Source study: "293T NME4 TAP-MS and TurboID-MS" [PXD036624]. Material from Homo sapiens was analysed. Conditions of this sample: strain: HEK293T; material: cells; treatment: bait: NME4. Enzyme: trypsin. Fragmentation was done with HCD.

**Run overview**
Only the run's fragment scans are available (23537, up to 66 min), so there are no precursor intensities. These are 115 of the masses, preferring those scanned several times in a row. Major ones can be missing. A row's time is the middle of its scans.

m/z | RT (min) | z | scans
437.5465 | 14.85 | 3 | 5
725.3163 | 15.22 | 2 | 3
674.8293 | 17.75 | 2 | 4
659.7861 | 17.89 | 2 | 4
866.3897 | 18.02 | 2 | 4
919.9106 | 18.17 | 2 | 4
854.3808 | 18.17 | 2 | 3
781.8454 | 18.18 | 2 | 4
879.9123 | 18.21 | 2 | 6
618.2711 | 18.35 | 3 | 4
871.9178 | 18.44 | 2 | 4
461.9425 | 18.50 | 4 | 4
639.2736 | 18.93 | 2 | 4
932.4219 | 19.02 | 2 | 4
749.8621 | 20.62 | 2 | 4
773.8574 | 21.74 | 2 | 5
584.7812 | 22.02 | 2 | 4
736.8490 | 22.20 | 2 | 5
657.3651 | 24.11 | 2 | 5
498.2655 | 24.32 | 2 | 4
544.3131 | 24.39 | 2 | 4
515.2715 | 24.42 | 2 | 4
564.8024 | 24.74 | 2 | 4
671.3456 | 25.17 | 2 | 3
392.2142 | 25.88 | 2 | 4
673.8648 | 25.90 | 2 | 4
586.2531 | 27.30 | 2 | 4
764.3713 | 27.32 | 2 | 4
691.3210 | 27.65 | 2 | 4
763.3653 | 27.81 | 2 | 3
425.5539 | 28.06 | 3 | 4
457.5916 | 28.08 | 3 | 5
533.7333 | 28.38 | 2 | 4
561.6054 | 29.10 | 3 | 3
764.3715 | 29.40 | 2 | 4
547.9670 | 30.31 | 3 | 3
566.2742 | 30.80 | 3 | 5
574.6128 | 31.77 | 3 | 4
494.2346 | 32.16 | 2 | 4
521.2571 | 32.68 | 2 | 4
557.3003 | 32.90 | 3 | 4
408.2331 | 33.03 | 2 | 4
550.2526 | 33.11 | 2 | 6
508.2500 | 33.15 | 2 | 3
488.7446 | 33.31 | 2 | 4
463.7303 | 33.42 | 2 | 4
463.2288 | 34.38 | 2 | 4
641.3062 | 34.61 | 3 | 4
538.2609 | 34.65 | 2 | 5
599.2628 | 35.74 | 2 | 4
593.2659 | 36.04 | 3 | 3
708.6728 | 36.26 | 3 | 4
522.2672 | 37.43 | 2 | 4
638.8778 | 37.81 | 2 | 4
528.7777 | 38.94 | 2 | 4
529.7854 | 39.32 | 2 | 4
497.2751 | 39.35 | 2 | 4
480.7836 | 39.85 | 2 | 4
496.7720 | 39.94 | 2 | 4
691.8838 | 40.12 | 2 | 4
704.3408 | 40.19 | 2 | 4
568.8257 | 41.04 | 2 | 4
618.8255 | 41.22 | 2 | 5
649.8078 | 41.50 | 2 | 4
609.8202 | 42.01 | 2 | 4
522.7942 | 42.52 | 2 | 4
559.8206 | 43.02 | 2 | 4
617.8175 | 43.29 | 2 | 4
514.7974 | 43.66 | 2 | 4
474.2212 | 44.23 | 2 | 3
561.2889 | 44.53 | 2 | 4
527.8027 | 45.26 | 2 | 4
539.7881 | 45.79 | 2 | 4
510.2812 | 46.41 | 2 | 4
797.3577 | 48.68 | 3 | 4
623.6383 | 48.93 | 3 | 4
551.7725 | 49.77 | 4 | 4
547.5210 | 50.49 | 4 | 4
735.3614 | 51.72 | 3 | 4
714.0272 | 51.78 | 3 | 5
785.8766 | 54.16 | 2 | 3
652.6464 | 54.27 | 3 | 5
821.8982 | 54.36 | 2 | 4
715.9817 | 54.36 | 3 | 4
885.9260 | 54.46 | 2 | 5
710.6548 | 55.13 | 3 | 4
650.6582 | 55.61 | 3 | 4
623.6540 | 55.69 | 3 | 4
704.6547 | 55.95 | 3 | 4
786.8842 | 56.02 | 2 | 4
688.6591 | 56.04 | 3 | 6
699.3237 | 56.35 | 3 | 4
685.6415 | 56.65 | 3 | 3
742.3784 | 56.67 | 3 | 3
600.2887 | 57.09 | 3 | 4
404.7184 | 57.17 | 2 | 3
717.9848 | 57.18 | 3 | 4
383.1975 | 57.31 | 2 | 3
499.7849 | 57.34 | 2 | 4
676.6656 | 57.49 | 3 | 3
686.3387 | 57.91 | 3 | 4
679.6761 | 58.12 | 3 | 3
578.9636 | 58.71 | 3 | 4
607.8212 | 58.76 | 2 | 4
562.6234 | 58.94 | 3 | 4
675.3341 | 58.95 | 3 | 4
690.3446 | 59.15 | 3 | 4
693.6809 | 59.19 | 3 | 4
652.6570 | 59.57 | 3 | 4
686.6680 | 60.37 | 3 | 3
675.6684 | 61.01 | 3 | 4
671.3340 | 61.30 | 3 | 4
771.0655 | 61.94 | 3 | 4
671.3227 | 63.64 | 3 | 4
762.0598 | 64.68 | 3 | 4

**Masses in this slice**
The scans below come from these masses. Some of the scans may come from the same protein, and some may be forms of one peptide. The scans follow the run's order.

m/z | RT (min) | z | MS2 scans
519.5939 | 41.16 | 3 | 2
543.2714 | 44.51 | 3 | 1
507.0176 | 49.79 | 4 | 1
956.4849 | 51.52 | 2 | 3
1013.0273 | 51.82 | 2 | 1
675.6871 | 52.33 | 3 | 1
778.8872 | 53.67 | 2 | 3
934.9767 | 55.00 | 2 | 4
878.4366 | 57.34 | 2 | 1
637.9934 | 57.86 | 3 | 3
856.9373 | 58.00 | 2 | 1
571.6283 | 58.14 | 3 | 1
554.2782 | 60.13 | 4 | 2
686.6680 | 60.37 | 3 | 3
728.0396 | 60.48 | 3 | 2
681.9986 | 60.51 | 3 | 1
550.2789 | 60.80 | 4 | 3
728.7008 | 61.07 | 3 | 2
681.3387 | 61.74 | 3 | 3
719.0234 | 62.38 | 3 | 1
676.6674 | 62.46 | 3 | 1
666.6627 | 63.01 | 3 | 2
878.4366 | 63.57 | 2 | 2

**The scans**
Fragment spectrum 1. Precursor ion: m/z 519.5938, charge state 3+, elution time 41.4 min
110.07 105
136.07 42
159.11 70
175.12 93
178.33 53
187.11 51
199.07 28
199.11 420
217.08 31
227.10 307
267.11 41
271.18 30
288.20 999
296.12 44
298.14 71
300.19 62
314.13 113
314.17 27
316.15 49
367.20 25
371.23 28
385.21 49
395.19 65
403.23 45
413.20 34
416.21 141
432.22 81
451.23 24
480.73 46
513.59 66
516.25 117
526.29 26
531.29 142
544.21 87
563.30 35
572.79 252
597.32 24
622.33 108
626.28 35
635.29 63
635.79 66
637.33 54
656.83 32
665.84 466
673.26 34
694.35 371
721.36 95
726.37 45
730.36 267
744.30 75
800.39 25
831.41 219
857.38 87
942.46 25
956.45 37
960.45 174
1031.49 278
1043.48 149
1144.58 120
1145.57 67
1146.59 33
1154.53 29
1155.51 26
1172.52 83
Likeliest peptide: PESVLAEHYQDLR
ID confidence: high
Competing matches: none found
Explained peaks: {"110.07": "imm(H)", "136.07": "imm(Y)", "159.11": "int(SV-CO)", "175.12": "y1", "187.11": "int(SV)", "199.07": "int(ES-H2O)", "199.11": "a2", "217.08": "int(ES)", "227.10": "b2", "267.11": "int(EH)", "271.18": "y2-NH3", "288.20": "y2", "296.12": "b3-H2O", "298.14": "int(ESV-H2O)", "300.19": "int(SVL)", "314.13": "b3", "314.17": "int(LAE)", "316.15": "int(ESV)", "371.23": "int(SVLA)", "385.21": "a4", "395.19": "b4-H2O", "403.23": "y3", "413.20": "b4", "416.21": "y6²⁺", "432.22": "b8²⁺", "451.23": "int(LAEH)", "480.73": "y7²⁺", "513.59": "prec-H2O³⁺", "516.25": "y8²⁺", "526.29": "b5", "531.29": "y4", "544.21": "int(HYQD)", "572.79": "y9²⁺", "597.32": "b6", "622.33": "y10²⁺", "626.28": "b11-H2O²⁺", "635.29": "b11²⁺", "635.79": "b11²⁺ 13C", "656.83": "y11-H2O²⁺", "665.84": "y11²⁺", "694.35": "y5", "721.36": "y12-H2O²⁺", "726.37": "b7", "730.36": "y12²⁺", "831.41": "y6", "960.45": "y7", "1031.49": "y8", "1144.58": "y9"}

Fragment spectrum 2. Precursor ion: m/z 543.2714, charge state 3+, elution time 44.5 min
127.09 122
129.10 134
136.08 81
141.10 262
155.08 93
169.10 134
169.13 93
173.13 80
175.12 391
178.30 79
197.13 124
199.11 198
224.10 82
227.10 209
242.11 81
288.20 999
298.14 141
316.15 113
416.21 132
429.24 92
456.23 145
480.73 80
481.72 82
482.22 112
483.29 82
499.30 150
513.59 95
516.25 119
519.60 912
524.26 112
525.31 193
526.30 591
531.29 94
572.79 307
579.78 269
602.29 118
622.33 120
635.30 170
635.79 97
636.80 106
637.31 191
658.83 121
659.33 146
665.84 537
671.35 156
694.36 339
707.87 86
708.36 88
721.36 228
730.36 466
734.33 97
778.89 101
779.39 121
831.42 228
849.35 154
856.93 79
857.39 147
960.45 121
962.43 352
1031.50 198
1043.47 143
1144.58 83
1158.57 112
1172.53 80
Compared with scan 1, the neutral mass is about 71.03 Da heavier. Recurring here: scan 1's y7²⁺, y8, y8²⁺, y9, y9²⁺, y10²⁺, y11²⁺ and y12²⁺. Shifted by that mass: that scan's b2 to 298.14 (b3 here).
Likeliest peptide: APESVLAEHYQDLR
ID confidence: high
Competing matches: none found
Explained peaks: {"136.08": "imm(Y)", "141.10": "a2", "169.10": "b2", "175.12": "y1", "199.11": "int(PE-CO)", "227.10": "int(PE)", "288.20": "y2", "298.14": "b3", "316.15": "int(ESV)", "416.21": "y6²⁺", "480.73": "y7²⁺", "516.25": "y8²⁺", "519.60": "y13³⁺", "531.29": "y4", "572.79": "y9²⁺", "622.33": "y10²⁺", "665.84": "y11²⁺", "694.36": "y5", "721.36": "y12-H2O²⁺", "730.36": "y12²⁺", "778.89": "y13²⁺", "779.39": "b8-H2O", "831.42": "y6", "960.45": "y7", "1031.50": "y8", "1144.58": "y9"}

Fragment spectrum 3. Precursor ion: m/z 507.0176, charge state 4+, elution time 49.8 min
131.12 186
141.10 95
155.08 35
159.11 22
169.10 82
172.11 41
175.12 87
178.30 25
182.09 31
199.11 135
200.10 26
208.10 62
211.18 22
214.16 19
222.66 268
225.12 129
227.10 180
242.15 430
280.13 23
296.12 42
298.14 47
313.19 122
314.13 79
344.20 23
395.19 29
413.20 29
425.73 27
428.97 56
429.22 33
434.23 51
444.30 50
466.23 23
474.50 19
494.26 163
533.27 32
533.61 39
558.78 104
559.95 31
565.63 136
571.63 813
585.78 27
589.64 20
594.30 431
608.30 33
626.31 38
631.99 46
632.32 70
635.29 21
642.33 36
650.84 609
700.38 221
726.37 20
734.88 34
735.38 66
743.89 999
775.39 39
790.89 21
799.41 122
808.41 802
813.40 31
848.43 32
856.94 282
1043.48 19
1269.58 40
Likeliest peptide: LQAPESVLAEHYQDLRR
ID confidence: high
Competing matches: none found
Explained peaks: {"141.10": "int(AP-CO)", "169.10": "int(AP)", "172.11": "int(QA-CO)", "175.12": "y1", "199.11": "int(PE-CO)", "200.10": "int(QA)", "214.16": "a2", "222.66": "y3²⁺", "225.12": "b2-NH3", "227.10": "int(PE)", "242.15": "b2", "280.13": "int(APE-H2O)", "296.12": "int(PES-H2O)", "298.14": "int(APE)", "313.19": "b3", "314.13": "int(PES)", "344.20": "y5²⁺", "413.20": "int(PESV)", "425.73": "y6²⁺", "428.97": "y14⁴⁺", "429.22": "y14⁴⁺ 13C", "434.23": "y10³⁺", "444.30": "y3", "494.26": "y7²⁺", "558.78": "y8²⁺", "571.63": "y14³⁺", "585.78": "y9-NH3²⁺", "594.30": "y9²⁺", "608.30": "b6-H2O", "626.31": "b6", "642.33": "y10-NH3²⁺", "650.84": "y10²⁺", "700.38": "y11²⁺", "734.88": "y12-H2O²⁺", "735.38": "y12-NH3²⁺", "743.89": "y12²⁺", "799.41": "y13-H2O²⁺", "808.41": "y13²⁺", "848.43": "y14-NH3²⁺", "856.94": "y14²⁺"}

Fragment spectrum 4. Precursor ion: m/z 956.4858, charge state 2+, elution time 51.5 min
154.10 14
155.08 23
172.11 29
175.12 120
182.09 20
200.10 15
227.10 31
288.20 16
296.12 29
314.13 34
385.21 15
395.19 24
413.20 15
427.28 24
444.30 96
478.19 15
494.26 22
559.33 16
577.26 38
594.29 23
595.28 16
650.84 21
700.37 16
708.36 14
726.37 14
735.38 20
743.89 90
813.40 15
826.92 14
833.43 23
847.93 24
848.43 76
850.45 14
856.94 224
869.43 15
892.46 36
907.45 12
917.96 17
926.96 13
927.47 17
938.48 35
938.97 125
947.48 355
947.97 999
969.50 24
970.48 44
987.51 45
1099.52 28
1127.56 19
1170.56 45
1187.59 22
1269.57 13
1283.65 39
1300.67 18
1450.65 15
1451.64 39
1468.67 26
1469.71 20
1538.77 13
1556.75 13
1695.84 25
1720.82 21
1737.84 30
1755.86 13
Against scan 3, this peptide measures about 113.08 Da lighter. The peaks in common include scan 3's y1, y3, y9²⁺, y10²⁺, y11²⁺, y12²⁺ and y14²⁺. Moved by the same mass: scan 3's b3 to 200.10 (b2 here).
Likeliest peptide: QAPESVLAEHYQDLRR
ID confidence: high
Competing matches: none found
Explained peaks: {"172.11": "a2", "175.12": "y1", "182.09": "b2-H2O", "200.10": "b2", "227.10": "int(PE)", "296.12": "int(PES-H2O)", "314.13": "int(PES)", "413.20": "int(PESV)", "427.28": "y3-NH3", "444.30": "y3", "559.33": "y4", "594.29": "y9²⁺", "595.28": "b6-NH3", "650.84": "y10²⁺", "700.37": "y11²⁺", "708.36": "b7-NH3", "735.38": "y12-NH3²⁺", "743.89": "y12²⁺", "833.43": "y6-NH3", "847.93": "y14-H2O²⁺", "848.43": "y14-NH3²⁺", "850.45": "y6", "856.94": "y14²⁺", "869.43": "b15²⁺", "892.46": "y15²⁺", "907.45": "b9-H2O", "947.48": "prec-H2O²⁺", "947.97": "prec-NH3²⁺", "969.50": "y7-H2O", "970.48": "y7-NH3", "987.51": "y7", "1099.52": "y8-NH3", "1170.56": "y9-NH3", "1187.59": "y9", "1283.65": "y10-NH3", "1300.67": "y10", "1450.65": "b13-H2O", "1451.64": "b13-NH3", "1468.67": "b13", "1695.84": "y14-NH3", "1720.82": "b15-NH3", "1737.84": "b15"}

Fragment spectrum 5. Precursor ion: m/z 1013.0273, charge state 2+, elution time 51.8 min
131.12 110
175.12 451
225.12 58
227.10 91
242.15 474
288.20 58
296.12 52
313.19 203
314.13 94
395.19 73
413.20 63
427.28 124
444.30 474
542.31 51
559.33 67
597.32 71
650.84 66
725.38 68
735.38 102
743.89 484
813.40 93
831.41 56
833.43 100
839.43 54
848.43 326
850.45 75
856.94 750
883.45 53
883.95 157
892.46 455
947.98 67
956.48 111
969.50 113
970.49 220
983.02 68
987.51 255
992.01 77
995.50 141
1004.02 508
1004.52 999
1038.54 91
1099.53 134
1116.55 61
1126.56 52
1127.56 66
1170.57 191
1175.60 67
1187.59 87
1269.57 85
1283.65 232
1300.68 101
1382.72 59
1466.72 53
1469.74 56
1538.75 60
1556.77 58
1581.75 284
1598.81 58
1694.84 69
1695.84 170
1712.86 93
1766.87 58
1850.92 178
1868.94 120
The same neutral mass as scan 3, at another charge, but 2 min later. Recurring here: that scan's b2, b3, y1, y3, y10²⁺, y12²⁺ and y14²⁺.
Likeliest peptide: LQAPESVLAEHYQDLRR
ID confidence: high
Competing matches: none found
Explained peaks: {"175.12": "y1", "225.12": "b2-NH3", "227.10": "int(PE)", "242.15": "b2", "296.12": "int(PES-H2O)", "313.19": "b3", "314.13": "int(PES)", "413.20": "int(PESV)", "427.28": "y3-NH3", "444.30": "y3", "542.31": "y4-NH3", "559.33": "y4", "597.32": "int(PESVLA)", "650.84": "y10²⁺", "725.38": "b7", "735.38": "y12-NH3²⁺", "743.89": "y12²⁺", "833.43": "y6-NH3", "848.43": "y14-NH3²⁺", "850.45": "y6", "856.94": "y14²⁺", "883.45": "y15-H2O²⁺", "883.95": "y15-NH3²⁺", "892.46": "y15²⁺", "947.98": "y16-NH3²⁺", "956.48": "y16²⁺", "969.50": "y7-H2O", "970.49": "y7-NH3", "987.51": "y7", "1004.02": "prec-H2O²⁺", "1004.52": "prec-NH3²⁺", "1038.54": "b10", "1099.53": "y8-NH3", "1116.55": "y8", "1170.57": "y9-NH3", "1175.60": "b11", "1187.59": "y9", "1283.65": "y10-NH3", "1300.68": "y10", "1382.72": "y11-NH3", "1466.72": "b13", "1469.74": "y12-NH3", "1581.75": "b14", "1598.81": "y13-NH3", "1694.84": "b15", "1695.84": "y14-NH3", "1712.86": "y14", "1766.87": "y15-NH3", "1850.92": "b16"}

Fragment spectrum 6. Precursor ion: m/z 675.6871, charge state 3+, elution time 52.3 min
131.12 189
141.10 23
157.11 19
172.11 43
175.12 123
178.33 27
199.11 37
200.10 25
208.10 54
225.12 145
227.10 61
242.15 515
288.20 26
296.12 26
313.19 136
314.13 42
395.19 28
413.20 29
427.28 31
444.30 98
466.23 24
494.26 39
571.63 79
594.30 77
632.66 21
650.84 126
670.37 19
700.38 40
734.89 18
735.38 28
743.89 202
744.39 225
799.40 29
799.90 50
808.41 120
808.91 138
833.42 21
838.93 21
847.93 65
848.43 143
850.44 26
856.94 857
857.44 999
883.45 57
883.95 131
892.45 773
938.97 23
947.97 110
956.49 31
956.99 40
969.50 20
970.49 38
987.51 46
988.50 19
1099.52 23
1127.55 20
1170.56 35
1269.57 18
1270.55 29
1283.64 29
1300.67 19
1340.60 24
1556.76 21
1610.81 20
The same neutral mass as scan 5, at another charge. Shared peaks include scan 5's y3, y7, y10, y10²⁺, y12²⁺, y14²⁺, y15²⁺ and y16²⁺.
Likeliest peptide: LQAPESVLAEHYQDLRR
ID confidence: high
Competing matches: none found
Explained peaks: {"157.11": "y1-H2O", "172.11": "int(QA-CO)", "175.12": "y1", "199.11": "int(PE-CO)", "200.10": "int(QA)", "225.12": "b2-NH3", "227.10": "int(PE)", "242.15": "b2", "296.12": "int(PES-H2O)", "313.19": "b3", "314.13": "int(PES)", "413.20": "int(PESV)", "427.28": "y3-NH3", "444.30": "y3", "494.26": "y7²⁺", "571.63": "y14³⁺", "594.30": "y9²⁺", "650.84": "y10²⁺", "670.37": "y5-NH3", "700.38": "y11²⁺", "734.89": "y12-H2O²⁺", "735.38": "y12-NH3²⁺", "743.89": "y12²⁺", "744.39": "y12²⁺ 13C", "799.40": "y13-H2O²⁺", "799.90": "y13-NH3²⁺", "808.41": "y13²⁺", "808.91": "y13²⁺ 13C", "833.42": "y6-NH3", "848.43": "y14-NH3²⁺", "856.94": "y14²⁺", "857.44": "y14²⁺ 13C", "883.45": "y15-H2O²⁺", "883.95": "y15-NH3²⁺", "892.45": "y15²⁺", "947.97": "y16-NH3²⁺", "956.49": "y16²⁺", "956.99": "y16²⁺ 13C", "969.50": "y7-H2O", "970.49": "y7-NH3", "987.51": "y7", "1099.52": "y8-NH3", "1170.56": "y9-NH3", "1283.64": "y10-NH3", "1300.67": "y10"}

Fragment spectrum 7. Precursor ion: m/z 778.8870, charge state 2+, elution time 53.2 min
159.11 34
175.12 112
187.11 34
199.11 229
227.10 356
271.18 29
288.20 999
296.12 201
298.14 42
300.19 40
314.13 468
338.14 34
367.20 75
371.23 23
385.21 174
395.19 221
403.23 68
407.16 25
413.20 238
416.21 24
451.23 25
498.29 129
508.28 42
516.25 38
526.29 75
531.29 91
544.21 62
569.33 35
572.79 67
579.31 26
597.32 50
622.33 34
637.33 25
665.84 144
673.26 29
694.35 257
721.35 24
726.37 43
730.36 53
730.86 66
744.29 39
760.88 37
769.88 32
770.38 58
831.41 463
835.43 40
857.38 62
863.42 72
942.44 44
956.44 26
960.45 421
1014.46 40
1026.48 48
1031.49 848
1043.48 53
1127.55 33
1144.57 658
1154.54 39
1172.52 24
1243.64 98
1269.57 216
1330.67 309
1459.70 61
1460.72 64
Same neutral mass as scan 1, at another charge, but 12 min later. Recurring here: that scan's y7, y8, y8²⁺, y9, y9²⁺, y10²⁺, y11²⁺ and y12²⁺.
Likeliest peptide: PESVLAEHYQDLR
ID confidence: high
Competing matches: none found
Explained peaks: {"159.11": "int(SV-CO)", "175.12": "y1", "187.11": "int(SV)", "199.11": "a2", "227.10": "b2", "271.18": "y2-NH3", "288.20": "y2", "296.12": "b3-H2O", "300.19": "int(SVL)", "314.13": "b3", "338.14": "int(AEH)", "371.23": "int(SVLA)", "385.21": "a4", "395.19": "b4-H2O", "403.23": "y3", "407.16": "int(YQD)", "413.20": "b4", "416.21": "y6²⁺", "451.23": "int(LAEH)", "498.29": "a5", "508.28": "b5-H2O", "516.25": "y8²⁺", "526.29": "b5", "531.29": "y4", "544.21": "int(HYQD)", "569.33": "a6", "572.79": "y9²⁺", "579.31": "b6-H2O", "597.32": "b6", "622.33": "y10²⁺", "665.84": "y11²⁺", "694.35": "y5", "721.35": "y12-H2O²⁺", "726.37": "b7", "730.36": "y12²⁺", "730.86": "y12²⁺ 13C", "769.88": "prec-H2O²⁺", "770.38": "prec-NH3²⁺", "831.41": "y6", "835.43": "a8", "863.42": "b8", "942.44": "y7-H2O", "960.45": "y7", "1014.46": "y8-NH3", "1026.48": "b9", "1031.49": "y8", "1127.55": "y9-NH3", "1144.57": "y9", "1154.54": "b10", "1243.64": "y10", "1269.57": "b11", "1330.67": "y11", "1459.70": "y12", "1460.72": "y12 13C"}

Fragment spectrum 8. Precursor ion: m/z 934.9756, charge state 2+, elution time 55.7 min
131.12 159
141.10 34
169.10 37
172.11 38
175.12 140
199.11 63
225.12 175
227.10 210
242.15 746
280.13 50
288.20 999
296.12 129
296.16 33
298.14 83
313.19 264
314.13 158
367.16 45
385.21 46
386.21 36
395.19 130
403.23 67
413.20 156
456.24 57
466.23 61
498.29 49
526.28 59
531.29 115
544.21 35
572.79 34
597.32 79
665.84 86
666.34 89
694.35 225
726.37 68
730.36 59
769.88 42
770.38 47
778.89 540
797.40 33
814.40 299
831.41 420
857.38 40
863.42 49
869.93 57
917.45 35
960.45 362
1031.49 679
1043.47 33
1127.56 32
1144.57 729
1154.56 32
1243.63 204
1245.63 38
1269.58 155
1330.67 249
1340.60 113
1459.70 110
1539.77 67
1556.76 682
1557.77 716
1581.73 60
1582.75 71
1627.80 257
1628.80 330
Relative to scan 6, the neutral mass is about 156.10 Da lighter. Recurring here: scan 6's b2, b3 and y1. Moved by the same mass, divided by the ion's charge: scan 6's y3 to 288.20 (y2 here), y7 to 831.41 (y6 here), y10 to 1144.57 (y9 here), y10²⁺ to 572.79 (y9²⁺ here), y12²⁺ to 665.84 (y11²⁺ here).
Likeliest peptide: LQAPESVLAEHYQDLR
ID confidence: high
Competing matches: none found
Explained peaks: {"141.10": "int(AP-CO)", "169.10": "int(AP)", "175.12": "y1", "199.11": "int(PE-CO)", "225.12": "b2-NH3", "227.10": "int(PE)", "242.15": "b2", "280.13": "int(APE-H2O)", "288.20": "y2", "296.12": "int(PES-H2O)", "298.14": "int(APE)", "313.19": "b3", "314.13": "int(PES)", "403.23": "y3", "413.20": "int(PESV)", "526.28": "int(PESVL)", "531.29": "y4", "544.21": "int(HYQD)", "572.79": "y9²⁺", "597.32": "int(PESVLA)", "665.84": "y11²⁺", "666.34": "y11²⁺ 13C", "694.35": "y5", "730.36": "y12²⁺", "769.88": "y13-H2O²⁺", "770.38": "y13-H2O²⁺ 13C", "778.89": "y13²⁺", "814.40": "y14²⁺", "831.41": "y6", "869.93": "y15-NH3²⁺", "960.45": "y7", "1031.49": "y8", "1144.57": "y9", "1243.63": "y10", "1330.67": "y11", "1459.70": "y12", "1556.76": "y13", "1557.77": "y13 13C", "1627.80": "y14", "1628.80": "y14 13C"}

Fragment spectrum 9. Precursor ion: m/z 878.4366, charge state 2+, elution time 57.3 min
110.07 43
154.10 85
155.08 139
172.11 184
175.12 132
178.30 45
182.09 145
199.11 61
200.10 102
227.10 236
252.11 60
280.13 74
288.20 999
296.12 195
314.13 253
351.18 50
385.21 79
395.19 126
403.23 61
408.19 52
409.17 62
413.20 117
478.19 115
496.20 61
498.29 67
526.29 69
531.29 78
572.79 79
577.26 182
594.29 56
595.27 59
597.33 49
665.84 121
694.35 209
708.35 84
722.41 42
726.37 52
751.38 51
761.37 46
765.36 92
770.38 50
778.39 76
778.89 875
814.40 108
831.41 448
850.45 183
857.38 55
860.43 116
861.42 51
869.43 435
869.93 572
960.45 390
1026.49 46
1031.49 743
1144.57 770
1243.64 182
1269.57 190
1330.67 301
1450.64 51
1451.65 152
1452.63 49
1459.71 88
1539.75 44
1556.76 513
Relative to scan 8, this peptide measures about 113.08 Da lighter. Shared peaks include scan 8's y9²⁺, y10, y11, y11²⁺, y12, y13, y13²⁺ and y14²⁺. Moved by the same mass: scan 8's b3 to 200.10 (b2 here).
Likeliest peptide: QAPESVLAEHYQDLR
ID confidence: high
Competing matches: none found
Explained peaks: {"110.07": "imm(H)", "172.11": "a2", "175.12": "y1", "182.09": "b2-H2O", "199.11": "int(PE-CO)", "200.10": "b2", "227.10": "int(PE)", "280.13": "b3-NH3", "288.20": "y2", "296.12": "int(PES-H2O)", "314.13": "int(PES)", "403.23": "y3", "408.19": "b4-H2O", "409.17": "b4-NH3", "413.20": "int(PESV)", "496.20": "b5-NH3", "531.29": "y4", "572.79": "y9²⁺", "594.29": "b6-H2O", "595.27": "b6-NH3", "597.33": "int(PESVLA)", "665.84": "y11²⁺", "694.35": "y5", "708.35": "b7-NH3", "770.38": "y13-NH3²⁺", "778.89": "y13²⁺", "814.40": "y14²⁺", "831.41": "y6", "869.43": "prec-H2O²⁺", "869.93": "prec-NH3²⁺", "960.45": "y7", "1031.49": "y8", "1144.57": "y9", "1243.64": "y10", "1330.67": "y11", "1451.65": "b13-NH3", "1459.71": "y12", "1539.75": "y13-NH3", "1556.76": "y13"}

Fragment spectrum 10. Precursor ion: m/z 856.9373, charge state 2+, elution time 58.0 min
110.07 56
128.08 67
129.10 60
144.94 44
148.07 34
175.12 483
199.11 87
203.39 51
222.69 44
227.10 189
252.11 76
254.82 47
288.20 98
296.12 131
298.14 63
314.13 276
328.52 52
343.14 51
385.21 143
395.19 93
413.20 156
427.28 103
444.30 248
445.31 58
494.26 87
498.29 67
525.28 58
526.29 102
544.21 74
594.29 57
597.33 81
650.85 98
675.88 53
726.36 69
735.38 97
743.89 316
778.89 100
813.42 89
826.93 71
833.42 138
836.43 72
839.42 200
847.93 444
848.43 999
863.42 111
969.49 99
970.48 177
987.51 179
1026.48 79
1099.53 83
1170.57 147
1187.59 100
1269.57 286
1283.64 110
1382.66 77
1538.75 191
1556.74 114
Relative to scan 1, the neutral mass is about 156.10 Da heavier. The peaks in common include that scan's b2, b3, b4, b5, b6, b7 and y1. Moved by the same mass, divided by the ion's charge: scan 1's y2 to 444.30 (y3 here), y6 to 987.51 (y7 here), y6²⁺ to 494.26 (y7²⁺ here), y8 to 1187.59 (y9 here), y8²⁺ to 594.29 (y9²⁺ here).
Likeliest peptide: PESVLAEHYQDLRR
ID confidence: high
Competing matches: none found
Explained peaks: {"110.07": "imm(H)", "175.12": "y1", "199.11": "a2", "227.10": "b2", "296.12": "b3-H2O", "314.13": "b3", "385.21": "a4", "395.19": "b4-H2O", "413.20": "b4", "427.28": "y3-NH3", "444.30": "y3", "494.26": "y7²⁺", "498.29": "a5", "526.29": "b5", "544.21": "int(HYQD)", "594.29": "y9²⁺", "597.33": "b6", "650.85": "y10²⁺", "726.36": "b7", "735.38": "y12-NH3²⁺", "743.89": "y12²⁺", "833.42": "y6-NH3", "847.93": "prec-H2O²⁺", "848.43": "prec-NH3²⁺", "863.42": "b8", "969.49": "y7-H2O", "970.48": "y7-NH3", "987.51": "y7", "1026.48": "b9", "1099.53": "y8-NH3", "1170.57": "y9-NH3", "1187.59": "y9", "1269.57": "b11", "1283.64": "y10-NH3", "1382.66": "b12", "1538.75": "b13"}

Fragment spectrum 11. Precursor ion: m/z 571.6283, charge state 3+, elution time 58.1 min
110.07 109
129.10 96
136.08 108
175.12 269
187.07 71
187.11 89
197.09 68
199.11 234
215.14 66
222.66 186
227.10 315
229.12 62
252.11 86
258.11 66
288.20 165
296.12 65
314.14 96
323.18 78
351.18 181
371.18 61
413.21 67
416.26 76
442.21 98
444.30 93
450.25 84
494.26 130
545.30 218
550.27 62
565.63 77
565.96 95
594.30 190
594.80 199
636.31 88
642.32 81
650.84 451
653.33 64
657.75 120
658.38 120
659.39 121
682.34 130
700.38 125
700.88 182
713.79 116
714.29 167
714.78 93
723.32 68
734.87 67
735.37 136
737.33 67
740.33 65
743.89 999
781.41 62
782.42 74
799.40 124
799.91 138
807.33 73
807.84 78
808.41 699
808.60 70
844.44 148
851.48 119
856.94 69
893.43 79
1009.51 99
Same neutral mass as scan 10, at another charge and at about the same time. Recurring here: scan 10's b3, b4, y1, y3, y7²⁺, y9²⁺, y10²⁺ and y12²⁺.
Likeliest peptide: PESVLAEHYQDLRR
ID confidence: high
Competing matches: none found
Explained peaks: {"110.07": "imm(H)", "136.08": "imm(Y)", "175.12": "y1", "187.11": "int(SV)", "199.11": "a2", "222.66": "y3²⁺", "227.10": "b2", "229.12": "int(DL)", "296.12": "b3-H2O", "314.14": "b3", "413.21": "b4", "444.30": "y3", "494.26": "y7²⁺", "565.63": "prec-H2O³⁺", "565.96": "prec-NH3³⁺", "594.30": "y9²⁺", "594.80": "y9²⁺ 13C", "642.32": "y10-NH3²⁺", "650.84": "y10²⁺", "700.38": "y11²⁺", "700.88": "y11²⁺ 13C", "735.37": "y12-NH3²⁺", "743.89": "y12²⁺", "799.40": "y13-H2O²⁺", "808.41": "y13²⁺", "856.94": "prec²⁺"}

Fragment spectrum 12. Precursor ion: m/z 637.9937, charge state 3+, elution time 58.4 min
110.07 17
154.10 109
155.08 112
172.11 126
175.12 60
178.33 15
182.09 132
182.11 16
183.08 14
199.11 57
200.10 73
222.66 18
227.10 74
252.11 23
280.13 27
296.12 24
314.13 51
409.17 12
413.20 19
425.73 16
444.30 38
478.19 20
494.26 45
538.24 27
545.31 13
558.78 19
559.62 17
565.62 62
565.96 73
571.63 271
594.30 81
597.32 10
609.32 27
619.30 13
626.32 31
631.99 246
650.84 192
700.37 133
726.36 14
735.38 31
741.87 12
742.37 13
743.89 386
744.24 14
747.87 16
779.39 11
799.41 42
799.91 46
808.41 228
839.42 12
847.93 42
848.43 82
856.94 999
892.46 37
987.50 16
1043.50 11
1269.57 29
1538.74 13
Same neutral mass as scan 4, in a different charge state, but 7 min later. Recurring here: that scan's y1, y3, y9²⁺, y10²⁺, y11²⁺, y12²⁺, y14²⁺ and y15²⁺.
Likeliest peptide: QAPESVLAEHYQDLRR
ID confidence: high
Competing matches: none found
Explained peaks: {"110.07": "imm(H)", "172.11": "a2", "175.12": "y1", "182.09": "b2-H2O", "183.08": "b2-NH3", "199.11": "int(PE-CO)", "200.10": "b2", "222.66": "y3²⁺", "227.10": "int(PE)", "280.13": "b3-NH3", "296.12": "int(PES-H2O)", "314.13": "int(PES)", "409.17": "b4-NH3", "413.20": "int(PESV)", "425.73": "y6²⁺", "444.30": "y3", "494.26": "y7²⁺", "558.78": "y8²⁺", "571.63": "y14³⁺", "594.30": "y9²⁺", "597.32": "int(PESVLA)", "631.99": "prec-H2O³⁺", "650.84": "y10²⁺", "700.37": "y11²⁺", "735.38": "y12-NH3²⁺", "743.89": "y12²⁺", "779.39": "b8-NH3", "799.41": "y13-H2O²⁺", "799.91": "y13-H2O²⁺ 13C", "808.41": "y13²⁺", "847.93": "y14-H2O²⁺", "848.43": "y14-NH3²⁺", "856.94": "y14²⁺", "892.46": "y15²⁺"}

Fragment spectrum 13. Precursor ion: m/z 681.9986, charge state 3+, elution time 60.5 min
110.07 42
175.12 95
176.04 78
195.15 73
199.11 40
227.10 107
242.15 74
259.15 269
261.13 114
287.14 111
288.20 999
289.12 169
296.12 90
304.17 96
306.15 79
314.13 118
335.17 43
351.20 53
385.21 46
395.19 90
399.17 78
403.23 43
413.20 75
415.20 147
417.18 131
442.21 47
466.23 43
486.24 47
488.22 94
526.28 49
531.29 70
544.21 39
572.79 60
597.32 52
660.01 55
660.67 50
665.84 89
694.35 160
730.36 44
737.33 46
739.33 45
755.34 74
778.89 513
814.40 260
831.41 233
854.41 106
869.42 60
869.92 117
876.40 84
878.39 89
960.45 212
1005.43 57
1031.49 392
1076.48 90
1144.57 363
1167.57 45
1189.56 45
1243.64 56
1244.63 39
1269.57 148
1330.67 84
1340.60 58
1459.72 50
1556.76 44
Against scan 8, this peptide measures about 175.04 Da heavier. Recurring here: scan 8's y10, y11, y11²⁺, y12, y12²⁺, y13, y13²⁺ and y14²⁺. Shifted by that mass: that scan's b2 to 417.18 (b3 here), b3 to 488.22 (b4 here).
Likeliest peptide: (fo)-M(ox)LQAPESVLAEHYQDLR
ID confidence: fairly high
Competing matches: none found
Explained peaks: {"110.07": "imm(H)", "175.12": "y1", "176.04": "b1", "199.11": "int(PE-CO)", "227.10": "int(PE)", "242.15": "int(LQ)", "261.13": "a2", "288.20": "y2", "289.12": "b2", "296.12": "int(PES-H2O)", "314.13": "int(PES)", "399.17": "b3-H2O", "403.23": "y3", "413.20": "int(PESV)", "417.18": "b3", "488.22": "b4", "526.28": "int(PESVL)", "531.29": "y4", "544.21": "int(HYQD)", "572.79": "y9²⁺", "597.32": "int(PESVLA)", "665.84": "y11²⁺", "694.35": "y5", "730.36": "y12²⁺", "778.89": "y13²⁺", "814.40": "y14²⁺", "831.41": "y6", "869.42": "y15-H2O²⁺", "869.92": "y15-NH3²⁺", "960.45": "y7", "1031.49": "y8", "1144.57": "y9", "1243.64": "y10", "1330.67": "y11", "1459.72": "y12", "1556.76": "y13"}

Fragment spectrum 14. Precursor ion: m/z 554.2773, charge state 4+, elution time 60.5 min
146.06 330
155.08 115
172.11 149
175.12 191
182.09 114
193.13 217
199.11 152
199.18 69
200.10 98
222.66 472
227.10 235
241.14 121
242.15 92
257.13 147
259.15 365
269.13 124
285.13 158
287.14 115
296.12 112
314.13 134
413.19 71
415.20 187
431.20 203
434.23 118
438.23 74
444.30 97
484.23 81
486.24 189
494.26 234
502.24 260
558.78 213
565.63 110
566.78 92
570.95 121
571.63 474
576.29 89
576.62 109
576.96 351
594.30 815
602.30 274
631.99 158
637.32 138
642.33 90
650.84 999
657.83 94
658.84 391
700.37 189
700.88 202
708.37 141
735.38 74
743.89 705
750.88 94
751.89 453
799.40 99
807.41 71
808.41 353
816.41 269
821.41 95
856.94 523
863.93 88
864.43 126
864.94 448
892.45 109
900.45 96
Likeliest peptide: (ac)-M(ox)LQAPESVLAEHYQDLRR
ID confidence: low
Competing matches: (ac)-MLQAP(ox)ESVLAEHYQDLRR (very low)
Too few site-determining ions to place the modification firmly.
Explained peaks (first sequence): {"172.11": "int(QA-CO)", "175.12": "y1", "199.11": "int(PE-CO)", "200.10": "int(QA)", "222.66": "y3²⁺", "227.10": "int(PE)", "242.15": "int(LQ)", "285.13": "b2-H2O", "296.12": "int(PES-H2O)", "314.13": "int(PES)", "413.19": "b3-H2O", "431.20": "b3", "434.23": "y10³⁺", "438.23": "b4-CH4SO", "444.30": "y3", "484.23": "b4-H2O", "494.26": "y7²⁺", "558.78": "y8²⁺", "571.63": "y14³⁺", "594.30": "y9²⁺", "642.33": "y10-NH3²⁺", "650.84": "y10²⁺", "700.37": "y11²⁺", "700.88": "y11²⁺ 13C", "735.38": "y12-NH3²⁺", "743.89": "y12²⁺", "799.40": "y13-H2O²⁺", "808.41": "y13²⁺", "856.94": "y14²⁺", "892.45": "y15²⁺"}

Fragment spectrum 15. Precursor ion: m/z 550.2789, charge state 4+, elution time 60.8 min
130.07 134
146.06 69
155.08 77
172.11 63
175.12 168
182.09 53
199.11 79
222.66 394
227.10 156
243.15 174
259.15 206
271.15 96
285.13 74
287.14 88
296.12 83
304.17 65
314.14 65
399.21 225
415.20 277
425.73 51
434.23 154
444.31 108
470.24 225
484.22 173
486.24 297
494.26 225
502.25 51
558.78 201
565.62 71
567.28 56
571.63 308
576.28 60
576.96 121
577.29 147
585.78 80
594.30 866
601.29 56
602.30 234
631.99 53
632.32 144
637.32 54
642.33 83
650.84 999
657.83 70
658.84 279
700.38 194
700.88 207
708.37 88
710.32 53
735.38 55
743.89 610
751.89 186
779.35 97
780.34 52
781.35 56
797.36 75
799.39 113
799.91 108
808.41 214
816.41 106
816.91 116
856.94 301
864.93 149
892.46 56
Against scan 3, the neutral mass is about 173.05 Da heavier. Recurring here: that scan's y9²⁺, y10²⁺, y10³⁺, y11²⁺, y12²⁺, y13²⁺, y14²⁺ and y14³⁺. Shifted by that mass: scan 3's b2 to 415.20 (b3 here), b3 to 486.24 (b4 here).
Likeliest peptide: (ac)-MLQAPESVLAEHYQDLRR
ID confidence: fairly high
Competing matches: none found
Explained peaks: {"146.06": "a1", "175.12": "y1", "199.11": "int(PE-CO)", "222.66": "y3²⁺", "227.10": "int(PE)", "259.15": "a2", "287.14": "b2", "296.12": "int(PES-H2O)", "314.14": "int(PES)", "415.20": "b3", "425.73": "y6²⁺", "434.23": "y10³⁺", "444.31": "y3", "486.24": "b4", "494.26": "y7²⁺", "558.78": "y8²⁺", "571.63": "y14³⁺", "585.78": "y9-NH3²⁺", "594.30": "y9²⁺", "642.33": "y10-NH3²⁺", "650.84": "y10²⁺", "700.38": "y11²⁺", "700.88": "y11²⁺ 13C", "735.38": "y12-NH3²⁺", "743.89": "y12²⁺", "781.35": "b7-H2O", "808.41": "y13²⁺", "856.94": "y14²⁺", "892.46": "y15²⁺"}

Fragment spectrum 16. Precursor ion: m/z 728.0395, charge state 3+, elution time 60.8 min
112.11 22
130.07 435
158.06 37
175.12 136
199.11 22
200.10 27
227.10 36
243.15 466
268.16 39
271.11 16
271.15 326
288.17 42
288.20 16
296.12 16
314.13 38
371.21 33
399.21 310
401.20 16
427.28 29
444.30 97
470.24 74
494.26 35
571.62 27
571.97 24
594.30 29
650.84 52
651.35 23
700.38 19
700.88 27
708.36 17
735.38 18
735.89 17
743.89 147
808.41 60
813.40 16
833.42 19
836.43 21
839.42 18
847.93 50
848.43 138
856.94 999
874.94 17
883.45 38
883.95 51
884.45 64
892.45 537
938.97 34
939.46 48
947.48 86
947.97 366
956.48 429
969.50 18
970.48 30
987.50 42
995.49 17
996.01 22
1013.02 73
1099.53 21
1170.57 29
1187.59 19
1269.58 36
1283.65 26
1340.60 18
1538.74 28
Compared with scan 15, this peptide measures about 15.99 Da lighter. The peaks in common include that scan's y7²⁺, y9²⁺, y10²⁺, y11²⁺, y12²⁺, y13²⁺, y14²⁺ and y15²⁺. Shifted by that mass: that scan's b2 to 271.15, b3 to 399.21, b4 to 470.24.
Likeliest peptide: (+26)-MLQAPESVLAEHYQDLRR
ID confidence: fairly high
Competing matches: none found
Explained peaks: {"130.07": "a1", "158.06": "b1", "175.12": "y1", "199.11": "int(PE-CO)", "200.10": "int(QA)", "227.10": "int(PE)", "243.15": "a2", "271.15": "b2", "296.12": "int(PES-H2O)", "314.13": "int(PES)", "371.21": "a3", "399.21": "b3", "427.28": "y3-NH3", "444.30": "y3", "470.24": "b4", "494.26": "y7²⁺", "594.30": "y9²⁺", "650.84": "y10²⁺", "700.38": "y11²⁺", "700.88": "y11²⁺ 13C", "735.38": "y12-NH3²⁺", "743.89": "y12²⁺", "808.41": "y13²⁺", "833.42": "y6-NH3", "847.93": "y14-H2O²⁺", "848.43": "y14-NH3²⁺", "856.94": "y14²⁺", "883.45": "y15-H2O²⁺", "883.95": "y15-NH3²⁺", "884.45": "y15-NH3²⁺ 13C", "892.45": "y15²⁺", "947.48": "y16-H2O²⁺", "947.97": "y16-NH3²⁺", "956.48": "y16²⁺", "969.50": "y7-H2O", "970.48": "y7-NH3", "987.50": "y7", "995.49": "b17-H2O²⁺", "1013.02": "y17²⁺", "1099.53": "y8-NH3", "1170.57": "y9-NH3", "1187.59": "y9", "1283.65": "y10-NH3"}

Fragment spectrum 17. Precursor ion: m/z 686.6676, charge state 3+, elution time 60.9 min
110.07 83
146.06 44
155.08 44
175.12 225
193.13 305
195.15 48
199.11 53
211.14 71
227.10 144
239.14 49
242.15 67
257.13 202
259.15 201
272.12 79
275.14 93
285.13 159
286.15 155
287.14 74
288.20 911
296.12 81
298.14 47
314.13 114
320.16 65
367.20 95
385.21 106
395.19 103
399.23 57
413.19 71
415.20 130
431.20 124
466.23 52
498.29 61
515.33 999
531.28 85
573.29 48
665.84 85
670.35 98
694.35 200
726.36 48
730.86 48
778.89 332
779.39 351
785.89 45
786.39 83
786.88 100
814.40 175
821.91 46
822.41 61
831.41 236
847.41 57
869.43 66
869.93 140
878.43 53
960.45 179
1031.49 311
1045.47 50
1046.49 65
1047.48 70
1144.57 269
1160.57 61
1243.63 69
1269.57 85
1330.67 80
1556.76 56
Relative to scan 13, this peptide measures about 14.01 Da heavier. Recurring here: scan 13's y8, y9, y10, y11, y11²⁺, y13, y13²⁺ and y14²⁺. Moved by the same mass: that scan's b3 to 431.20.
Likeliest peptide: (ac)-M(ox)LQAPESVLAEHYQDLR
ID confidence: fairly high
Competing matches: none found
Explained peaks: {"110.07": "imm(H)", "175.12": "y1", "199.11": "int(PE-CO)", "227.10": "int(PE)", "239.14": "b2-CH4SO", "242.15": "int(LQ)", "275.14": "a2", "285.13": "b2-H2O", "288.20": "y2", "296.12": "int(PES-H2O)", "298.14": "int(APE)", "314.13": "int(PES)", "367.20": "b3-CH4SO", "431.20": "b3", "531.28": "y4", "665.84": "y11²⁺", "694.35": "y5", "778.89": "y13²⁺", "779.39": "y13²⁺ 13C", "814.40": "y14²⁺", "831.41": "y6", "869.43": "y15-H2O²⁺", "869.93": "y15-NH3²⁺", "878.43": "y15²⁺", "960.45": "y7", "1031.49": "y8", "1144.57": "y9", "1243.63": "y10", "1330.67": "y11", "1556.76": "y13"}

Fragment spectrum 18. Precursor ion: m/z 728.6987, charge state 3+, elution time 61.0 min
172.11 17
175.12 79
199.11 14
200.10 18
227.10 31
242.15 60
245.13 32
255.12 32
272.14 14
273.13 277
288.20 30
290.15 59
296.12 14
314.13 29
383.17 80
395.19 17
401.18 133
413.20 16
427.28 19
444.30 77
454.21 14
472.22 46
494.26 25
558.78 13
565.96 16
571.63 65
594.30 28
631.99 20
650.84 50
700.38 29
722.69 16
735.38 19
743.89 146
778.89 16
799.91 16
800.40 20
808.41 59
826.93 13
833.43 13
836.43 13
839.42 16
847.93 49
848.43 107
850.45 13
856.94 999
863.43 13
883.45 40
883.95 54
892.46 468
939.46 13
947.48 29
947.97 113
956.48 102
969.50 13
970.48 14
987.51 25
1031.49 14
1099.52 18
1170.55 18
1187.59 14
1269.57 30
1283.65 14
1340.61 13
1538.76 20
Relative to scan 16, this peptide measures about 1.98 Da heavier. Shared peaks include scan 16's y9²⁺, y10²⁺, y11²⁺, y12²⁺, y13²⁺, y14²⁺, y15²⁺ and y16²⁺. Moved by the same mass: that scan's b2 to 273.13, b3 to 401.18, b4 to 472.22.
Likeliest peptide: (fo)-MLQAPESVLAEHYQDLRR
ID confidence: medium
Competing matches: none found
Explained peaks: {"172.11": "int(QA-CO)", "175.12": "y1", "199.11": "int(PE-CO)", "200.10": "int(QA)", "227.10": "int(PE)", "242.15": "int(LQ)", "245.13": "a2", "255.12": "b2-H2O", "273.13": "b2", "296.12": "int(PES-H2O)", "314.13": "int(PES)", "383.17": "b3-H2O", "401.18": "b3", "413.20": "int(PESV)", "427.28": "y3-NH3", "444.30": "y3", "454.21": "b4-H2O", "472.22": "b4", "494.26": "y7²⁺", "558.78": "y8²⁺", "594.30": "y9²⁺", "650.84": "y10²⁺", "700.38": "y11²⁺", "722.69": "prec-H2O³⁺", "735.38": "y12-NH3²⁺", "743.89": "y12²⁺", "808.41": "y13²⁺", "833.43": "y6-NH3", "847.93": "y14-H2O²⁺", "848.43": "y14-NH3²⁺", "850.45": "y6", "856.94": "y14²⁺", "883.45": "y15-H2O²⁺", "883.95": "y15-NH3²⁺", "892.46": "y15²⁺", "947.48": "y16-H2O²⁺", "947.97": "y16-NH3²⁺", "956.48": "y16²⁺", "969.50": "y7-H2O", "970.48": "y7-NH3", "987.51": "y7", "1099.52": "y8-NH3", "1170.55": "y9-NH3", "1187.59": "y9", "1283.65": "y10-NH3"}

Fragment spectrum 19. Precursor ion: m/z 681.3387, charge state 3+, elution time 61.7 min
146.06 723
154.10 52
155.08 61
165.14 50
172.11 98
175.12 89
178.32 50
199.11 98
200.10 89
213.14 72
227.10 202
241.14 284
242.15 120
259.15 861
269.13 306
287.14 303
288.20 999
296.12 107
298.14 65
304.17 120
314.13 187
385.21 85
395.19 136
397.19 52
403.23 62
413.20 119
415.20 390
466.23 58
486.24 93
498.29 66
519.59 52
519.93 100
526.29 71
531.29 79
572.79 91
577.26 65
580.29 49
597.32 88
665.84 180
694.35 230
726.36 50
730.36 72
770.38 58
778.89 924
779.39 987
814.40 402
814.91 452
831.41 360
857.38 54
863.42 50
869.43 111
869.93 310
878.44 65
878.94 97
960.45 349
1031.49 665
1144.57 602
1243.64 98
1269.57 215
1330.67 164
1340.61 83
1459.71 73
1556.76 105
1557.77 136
Compared with scan 17, the neutral mass is about 15.99 Da lighter. The peaks in common include that scan's y9, y10, y11, y11²⁺, y13, y13²⁺, y14²⁺ and y15²⁺. Shifted by that mass: that scan's b3 to 415.20.
Likeliest peptide: (ac)-MLQAPESVLAEHYQDLR
ID confidence: medium
Competing matches: none found
Explained peaks: {"146.06": "a1", "172.11": "int(QA-CO)", "175.12": "y1", "199.11": "int(PE-CO)", "200.10": "int(QA)", "227.10": "int(PE)", "242.15": "int(LQ)", "259.15": "a2", "269.13": "b2-H2O", "287.14": "b2", "288.20": "y2", "296.12": "int(PES-H2O)", "298.14": "int(APE)", "314.13": "int(PES)", "397.19": "b3-H2O", "403.23": "y3", "413.20": "int(PESV)", "415.20": "b3", "486.24": "b4", "526.29": "int(PESVL)", "531.29": "y4", "572.79": "y9²⁺", "597.32": "int(PESVLA)", "665.84": "y11²⁺", "694.35": "y5", "730.36": "y12²⁺", "778.89": "y13²⁺", "779.39": "y13²⁺ 13C", "814.40": "y14²⁺", "814.91": "y14²⁺ 13C", "831.41": "y6", "869.43": "y15-H2O²⁺", "869.93": "y15-NH3²⁺", "878.44": "y15²⁺", "878.94": "y15²⁺ 13C", "960.45": "y7", "1031.49": "y8", "1144.57": "y9", "1243.64": "y10", "1330.67": "y11", "1459.71": "y12", "1556.76": "y13", "1557.77": "y13 13C"}

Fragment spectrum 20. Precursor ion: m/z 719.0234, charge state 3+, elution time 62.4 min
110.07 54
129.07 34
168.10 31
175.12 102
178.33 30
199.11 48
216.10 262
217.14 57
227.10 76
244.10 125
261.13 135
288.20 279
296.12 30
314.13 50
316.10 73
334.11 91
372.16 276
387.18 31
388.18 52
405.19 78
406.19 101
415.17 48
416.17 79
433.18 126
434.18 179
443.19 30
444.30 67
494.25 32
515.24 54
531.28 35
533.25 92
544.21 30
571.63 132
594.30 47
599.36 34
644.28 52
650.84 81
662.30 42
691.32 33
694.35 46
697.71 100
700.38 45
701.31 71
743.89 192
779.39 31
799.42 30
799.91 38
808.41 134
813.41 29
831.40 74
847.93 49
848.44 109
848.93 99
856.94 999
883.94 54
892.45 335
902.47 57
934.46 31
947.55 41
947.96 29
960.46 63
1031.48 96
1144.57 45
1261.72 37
Compared with scan 16, the neutral mass is about 27.05 Da lighter. Recurring here: that scan's y7²⁺, y9²⁺, y10²⁺, y11²⁺, y12²⁺, y13²⁺, y14²⁺ and y15²⁺. Shifted by that mass: that scan's b3 to 372.16, b4 to 443.19.
Likeliest peptide: M(ox)LQ(-nh3)APESVLAEHYQDLRR
ID confidence: medium
Competing matches: none found
Explained peaks: {"110.07": "imm(H)", "175.12": "y1", "199.11": "int(PE-CO)", "227.10": "int(PE)", "261.13": "b2", "296.12": "int(PES-H2O)", "314.13": "int(PES)", "372.16": "b3", "443.19": "b4", "444.30": "y3", "494.25": "y7²⁺", "544.21": "int(HYQD)", "594.30": "y9²⁺", "650.84": "y10²⁺", "700.38": "y11²⁺", "743.89": "y12²⁺", "799.91": "y13-NH3²⁺", "808.41": "y13²⁺", "847.93": "y14-H2O²⁺", "856.94": "y14²⁺", "883.94": "y15-NH3²⁺", "892.45": "y15²⁺"}

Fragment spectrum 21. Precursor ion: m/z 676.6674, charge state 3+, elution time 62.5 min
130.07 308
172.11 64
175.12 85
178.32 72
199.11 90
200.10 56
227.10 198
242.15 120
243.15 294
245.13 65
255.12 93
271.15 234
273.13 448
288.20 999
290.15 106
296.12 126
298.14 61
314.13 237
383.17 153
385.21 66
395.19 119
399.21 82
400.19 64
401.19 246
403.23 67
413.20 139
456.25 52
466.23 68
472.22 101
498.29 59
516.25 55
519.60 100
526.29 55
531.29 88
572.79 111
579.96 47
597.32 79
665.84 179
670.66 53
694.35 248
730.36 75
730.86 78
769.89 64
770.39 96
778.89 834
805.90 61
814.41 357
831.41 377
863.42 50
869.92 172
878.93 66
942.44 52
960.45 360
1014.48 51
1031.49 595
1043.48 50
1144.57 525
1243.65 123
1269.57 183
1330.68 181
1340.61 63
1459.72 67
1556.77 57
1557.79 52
Likeliest peptide: (fo)-MLQAPESVLAEHYQDLR
ID confidence: low
Competing matches: none found
Explained peaks: {"172.11": "int(QA-CO)", "175.12": "y1", "199.11": "int(PE-CO)", "200.10": "int(QA)", "227.10": "int(PE)", "242.15": "int(LQ)", "245.13": "a2", "255.12": "b2-H2O", "273.13": "b2", "288.20": "y2", "296.12": "int(PES-H2O)", "298.14": "int(APE)", "314.13": "int(PES)", "383.17": "b3-H2O", "401.19": "b3", "403.23": "y3", "413.20": "int(PESV)", "472.22": "b4", "516.25": "y8²⁺", "526.29": "int(PESVL)", "531.29": "y4", "572.79": "y9²⁺", "597.32": "int(PESVLA)", "665.84": "y11²⁺", "670.66": "prec-H2O³⁺", "694.35": "y5", "730.36": "y12²⁺", "730.86": "y12²⁺ 13C", "769.89": "y13-H2O²⁺", "770.39": "y13-H2O²⁺ 13C", "778.89": "y13²⁺", "805.90": "y14-NH3²⁺", "814.41": "y14²⁺", "831.41": "y6", "869.92": "y15-NH3²⁺", "942.44": "y7-H2O", "960.45": "y7", "1031.49": "y8", "1144.57": "y9", "1243.65": "y10", "1330.68": "y11", "1459.72": "y12", "1556.77": "y13"}

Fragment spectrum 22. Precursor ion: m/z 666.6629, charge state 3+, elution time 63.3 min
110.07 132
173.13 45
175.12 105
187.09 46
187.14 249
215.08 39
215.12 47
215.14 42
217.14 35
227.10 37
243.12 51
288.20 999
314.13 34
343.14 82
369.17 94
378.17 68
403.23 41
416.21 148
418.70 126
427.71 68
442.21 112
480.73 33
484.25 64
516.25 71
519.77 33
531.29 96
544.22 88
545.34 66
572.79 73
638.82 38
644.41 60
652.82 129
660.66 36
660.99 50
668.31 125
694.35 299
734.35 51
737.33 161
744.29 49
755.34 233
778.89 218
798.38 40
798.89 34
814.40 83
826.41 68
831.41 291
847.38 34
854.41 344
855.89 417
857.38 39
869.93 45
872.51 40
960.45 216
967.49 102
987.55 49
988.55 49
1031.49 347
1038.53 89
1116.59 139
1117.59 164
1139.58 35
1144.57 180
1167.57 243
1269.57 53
Likeliest peptide: none found

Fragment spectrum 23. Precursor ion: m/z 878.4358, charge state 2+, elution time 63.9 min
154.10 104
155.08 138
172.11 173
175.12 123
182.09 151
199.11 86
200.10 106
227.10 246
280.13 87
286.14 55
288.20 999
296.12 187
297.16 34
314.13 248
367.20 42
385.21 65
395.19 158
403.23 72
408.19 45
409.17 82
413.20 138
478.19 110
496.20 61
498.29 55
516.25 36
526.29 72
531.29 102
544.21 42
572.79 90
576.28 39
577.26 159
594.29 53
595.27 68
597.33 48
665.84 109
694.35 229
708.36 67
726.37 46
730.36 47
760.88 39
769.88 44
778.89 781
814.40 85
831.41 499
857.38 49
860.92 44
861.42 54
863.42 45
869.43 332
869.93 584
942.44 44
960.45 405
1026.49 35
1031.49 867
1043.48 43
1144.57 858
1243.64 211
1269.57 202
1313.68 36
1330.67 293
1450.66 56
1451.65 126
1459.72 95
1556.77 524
The same precursor as scan 9, but 7 min later. Shared peaks include scan 9's y9²⁺, y10, y11, y11²⁺, y12, y13, y13²⁺ and y14²⁺.
Likeliest peptide: QAPESVLAEHYQDLR
ID confidence: high
Competing matches: none found
Explained peaks: {"172.11": "a2", "175.12": "y1", "182.09": "b2-H2O", "199.11": "int(PE-CO)", "200.10": "b2", "227.10": "int(PE)", "280.13": "b3-NH3", "288.20": "y2", "296.12": "int(PES-H2O)", "297.16": "b3", "314.13": "int(PES)", "403.23": "y3", "408.19": "b4-H2O", "409.17": "b4-NH3", "413.20": "int(PESV)", "496.20": "b5-NH3", "516.25": "y8²⁺", "526.29": "int(PESVL)", "531.29": "y4", "544.21": "int(HYQD)", "572.79": "y9²⁺", "594.29": "b6-H2O", "595.27": "b6-NH3", "597.33": "int(PESVLA)", "665.84": "y11²⁺", "694.35": "y5", "708.36": "b7-NH3", "730.36": "y12²⁺", "769.88": "y13-H2O²⁺", "778.89": "y13²⁺", "814.40": "y14²⁺", "831.41": "y6", "869.43": "prec-H2O²⁺", "869.93": "prec-NH3²⁺", "942.44": "y7-H2O", "960.45": "y7", "1031.49": "y8", "1144.57": "y9", "1243.64": "y10", "1330.67": "y11", "1450.66": "b13-H2O", "1451.65": "b13-NH3", "1459.72": "y12", "1556.77": "y13"}

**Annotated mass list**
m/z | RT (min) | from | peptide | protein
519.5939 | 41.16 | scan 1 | PESVLAEHYQDLR | NME4
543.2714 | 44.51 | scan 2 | APESVLAEHYQDLR | NME4
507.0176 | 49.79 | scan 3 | LQAPESVLAEHYQDLRR | NME4
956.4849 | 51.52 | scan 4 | QAPESVLAEHYQDLRR | NME4
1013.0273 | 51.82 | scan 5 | LQAPESVLAEHYQDLRR | NME4
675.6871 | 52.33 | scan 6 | LQAPESVLAEHYQDLRR | NME4
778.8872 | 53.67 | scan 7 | PESVLAEHYQDLR | NME4
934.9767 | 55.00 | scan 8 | LQAPESVLAEHYQDLR | NME4
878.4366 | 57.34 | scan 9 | QAPESVLAEHYQDLR | NME4
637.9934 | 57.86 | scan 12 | QAPESVLAEHYQDLRR | NME4
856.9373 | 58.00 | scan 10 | PESVLAEHYQDLRR | NME4
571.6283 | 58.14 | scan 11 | PESVLAEHYQDLRR | NME4
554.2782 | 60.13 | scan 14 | (ac)-M(ox)LQAPESVLAEHYQDLRR (only a guess) | NME4, if the peptide is right
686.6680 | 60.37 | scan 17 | (ac)-M(ox)LQAPESVLAEHYQDLR | NME4
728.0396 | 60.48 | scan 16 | (+26)-MLQAPESVLAEHYQDLRR | NME4
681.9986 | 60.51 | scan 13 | (fo)-M(ox)LQAPESVLAEHYQDLR | NME4
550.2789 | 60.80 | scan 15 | (ac)-MLQAPESVLAEHYQDLRR | NME4
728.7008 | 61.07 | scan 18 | (fo)-MLQAPESVLAEHYQDLRR (uncertain) | NME4, if the peptide is right
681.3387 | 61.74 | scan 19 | (ac)-MLQAPESVLAEHYQDLR (uncertain) | NME4, if the peptide is right
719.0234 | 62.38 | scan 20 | M(ox)LQ(-nh3)APESVLAEHYQDLRR (uncertain) | NME4, if the peptide is right
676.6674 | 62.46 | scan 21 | (fo)-MLQAPESVLAEHYQDLR (only a guess) | NME4, if the peptide is right
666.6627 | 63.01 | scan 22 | unknown | -
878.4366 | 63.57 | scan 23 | QAPESVLAEHYQDLR | NME4

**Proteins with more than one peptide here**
- Scans 1, 2, 3, 4, 5, 6, 7, 8, 9, 10, 11, 12, 13, 15, 16, 17 and 23: 9 peptides of Nucleoside diphosphate kinase, mitochondrial (NME4, O00746). These scans cover residues 73-90 of its 187 residues. Scans 14, 18, 19, 20 and 21 may belong here too.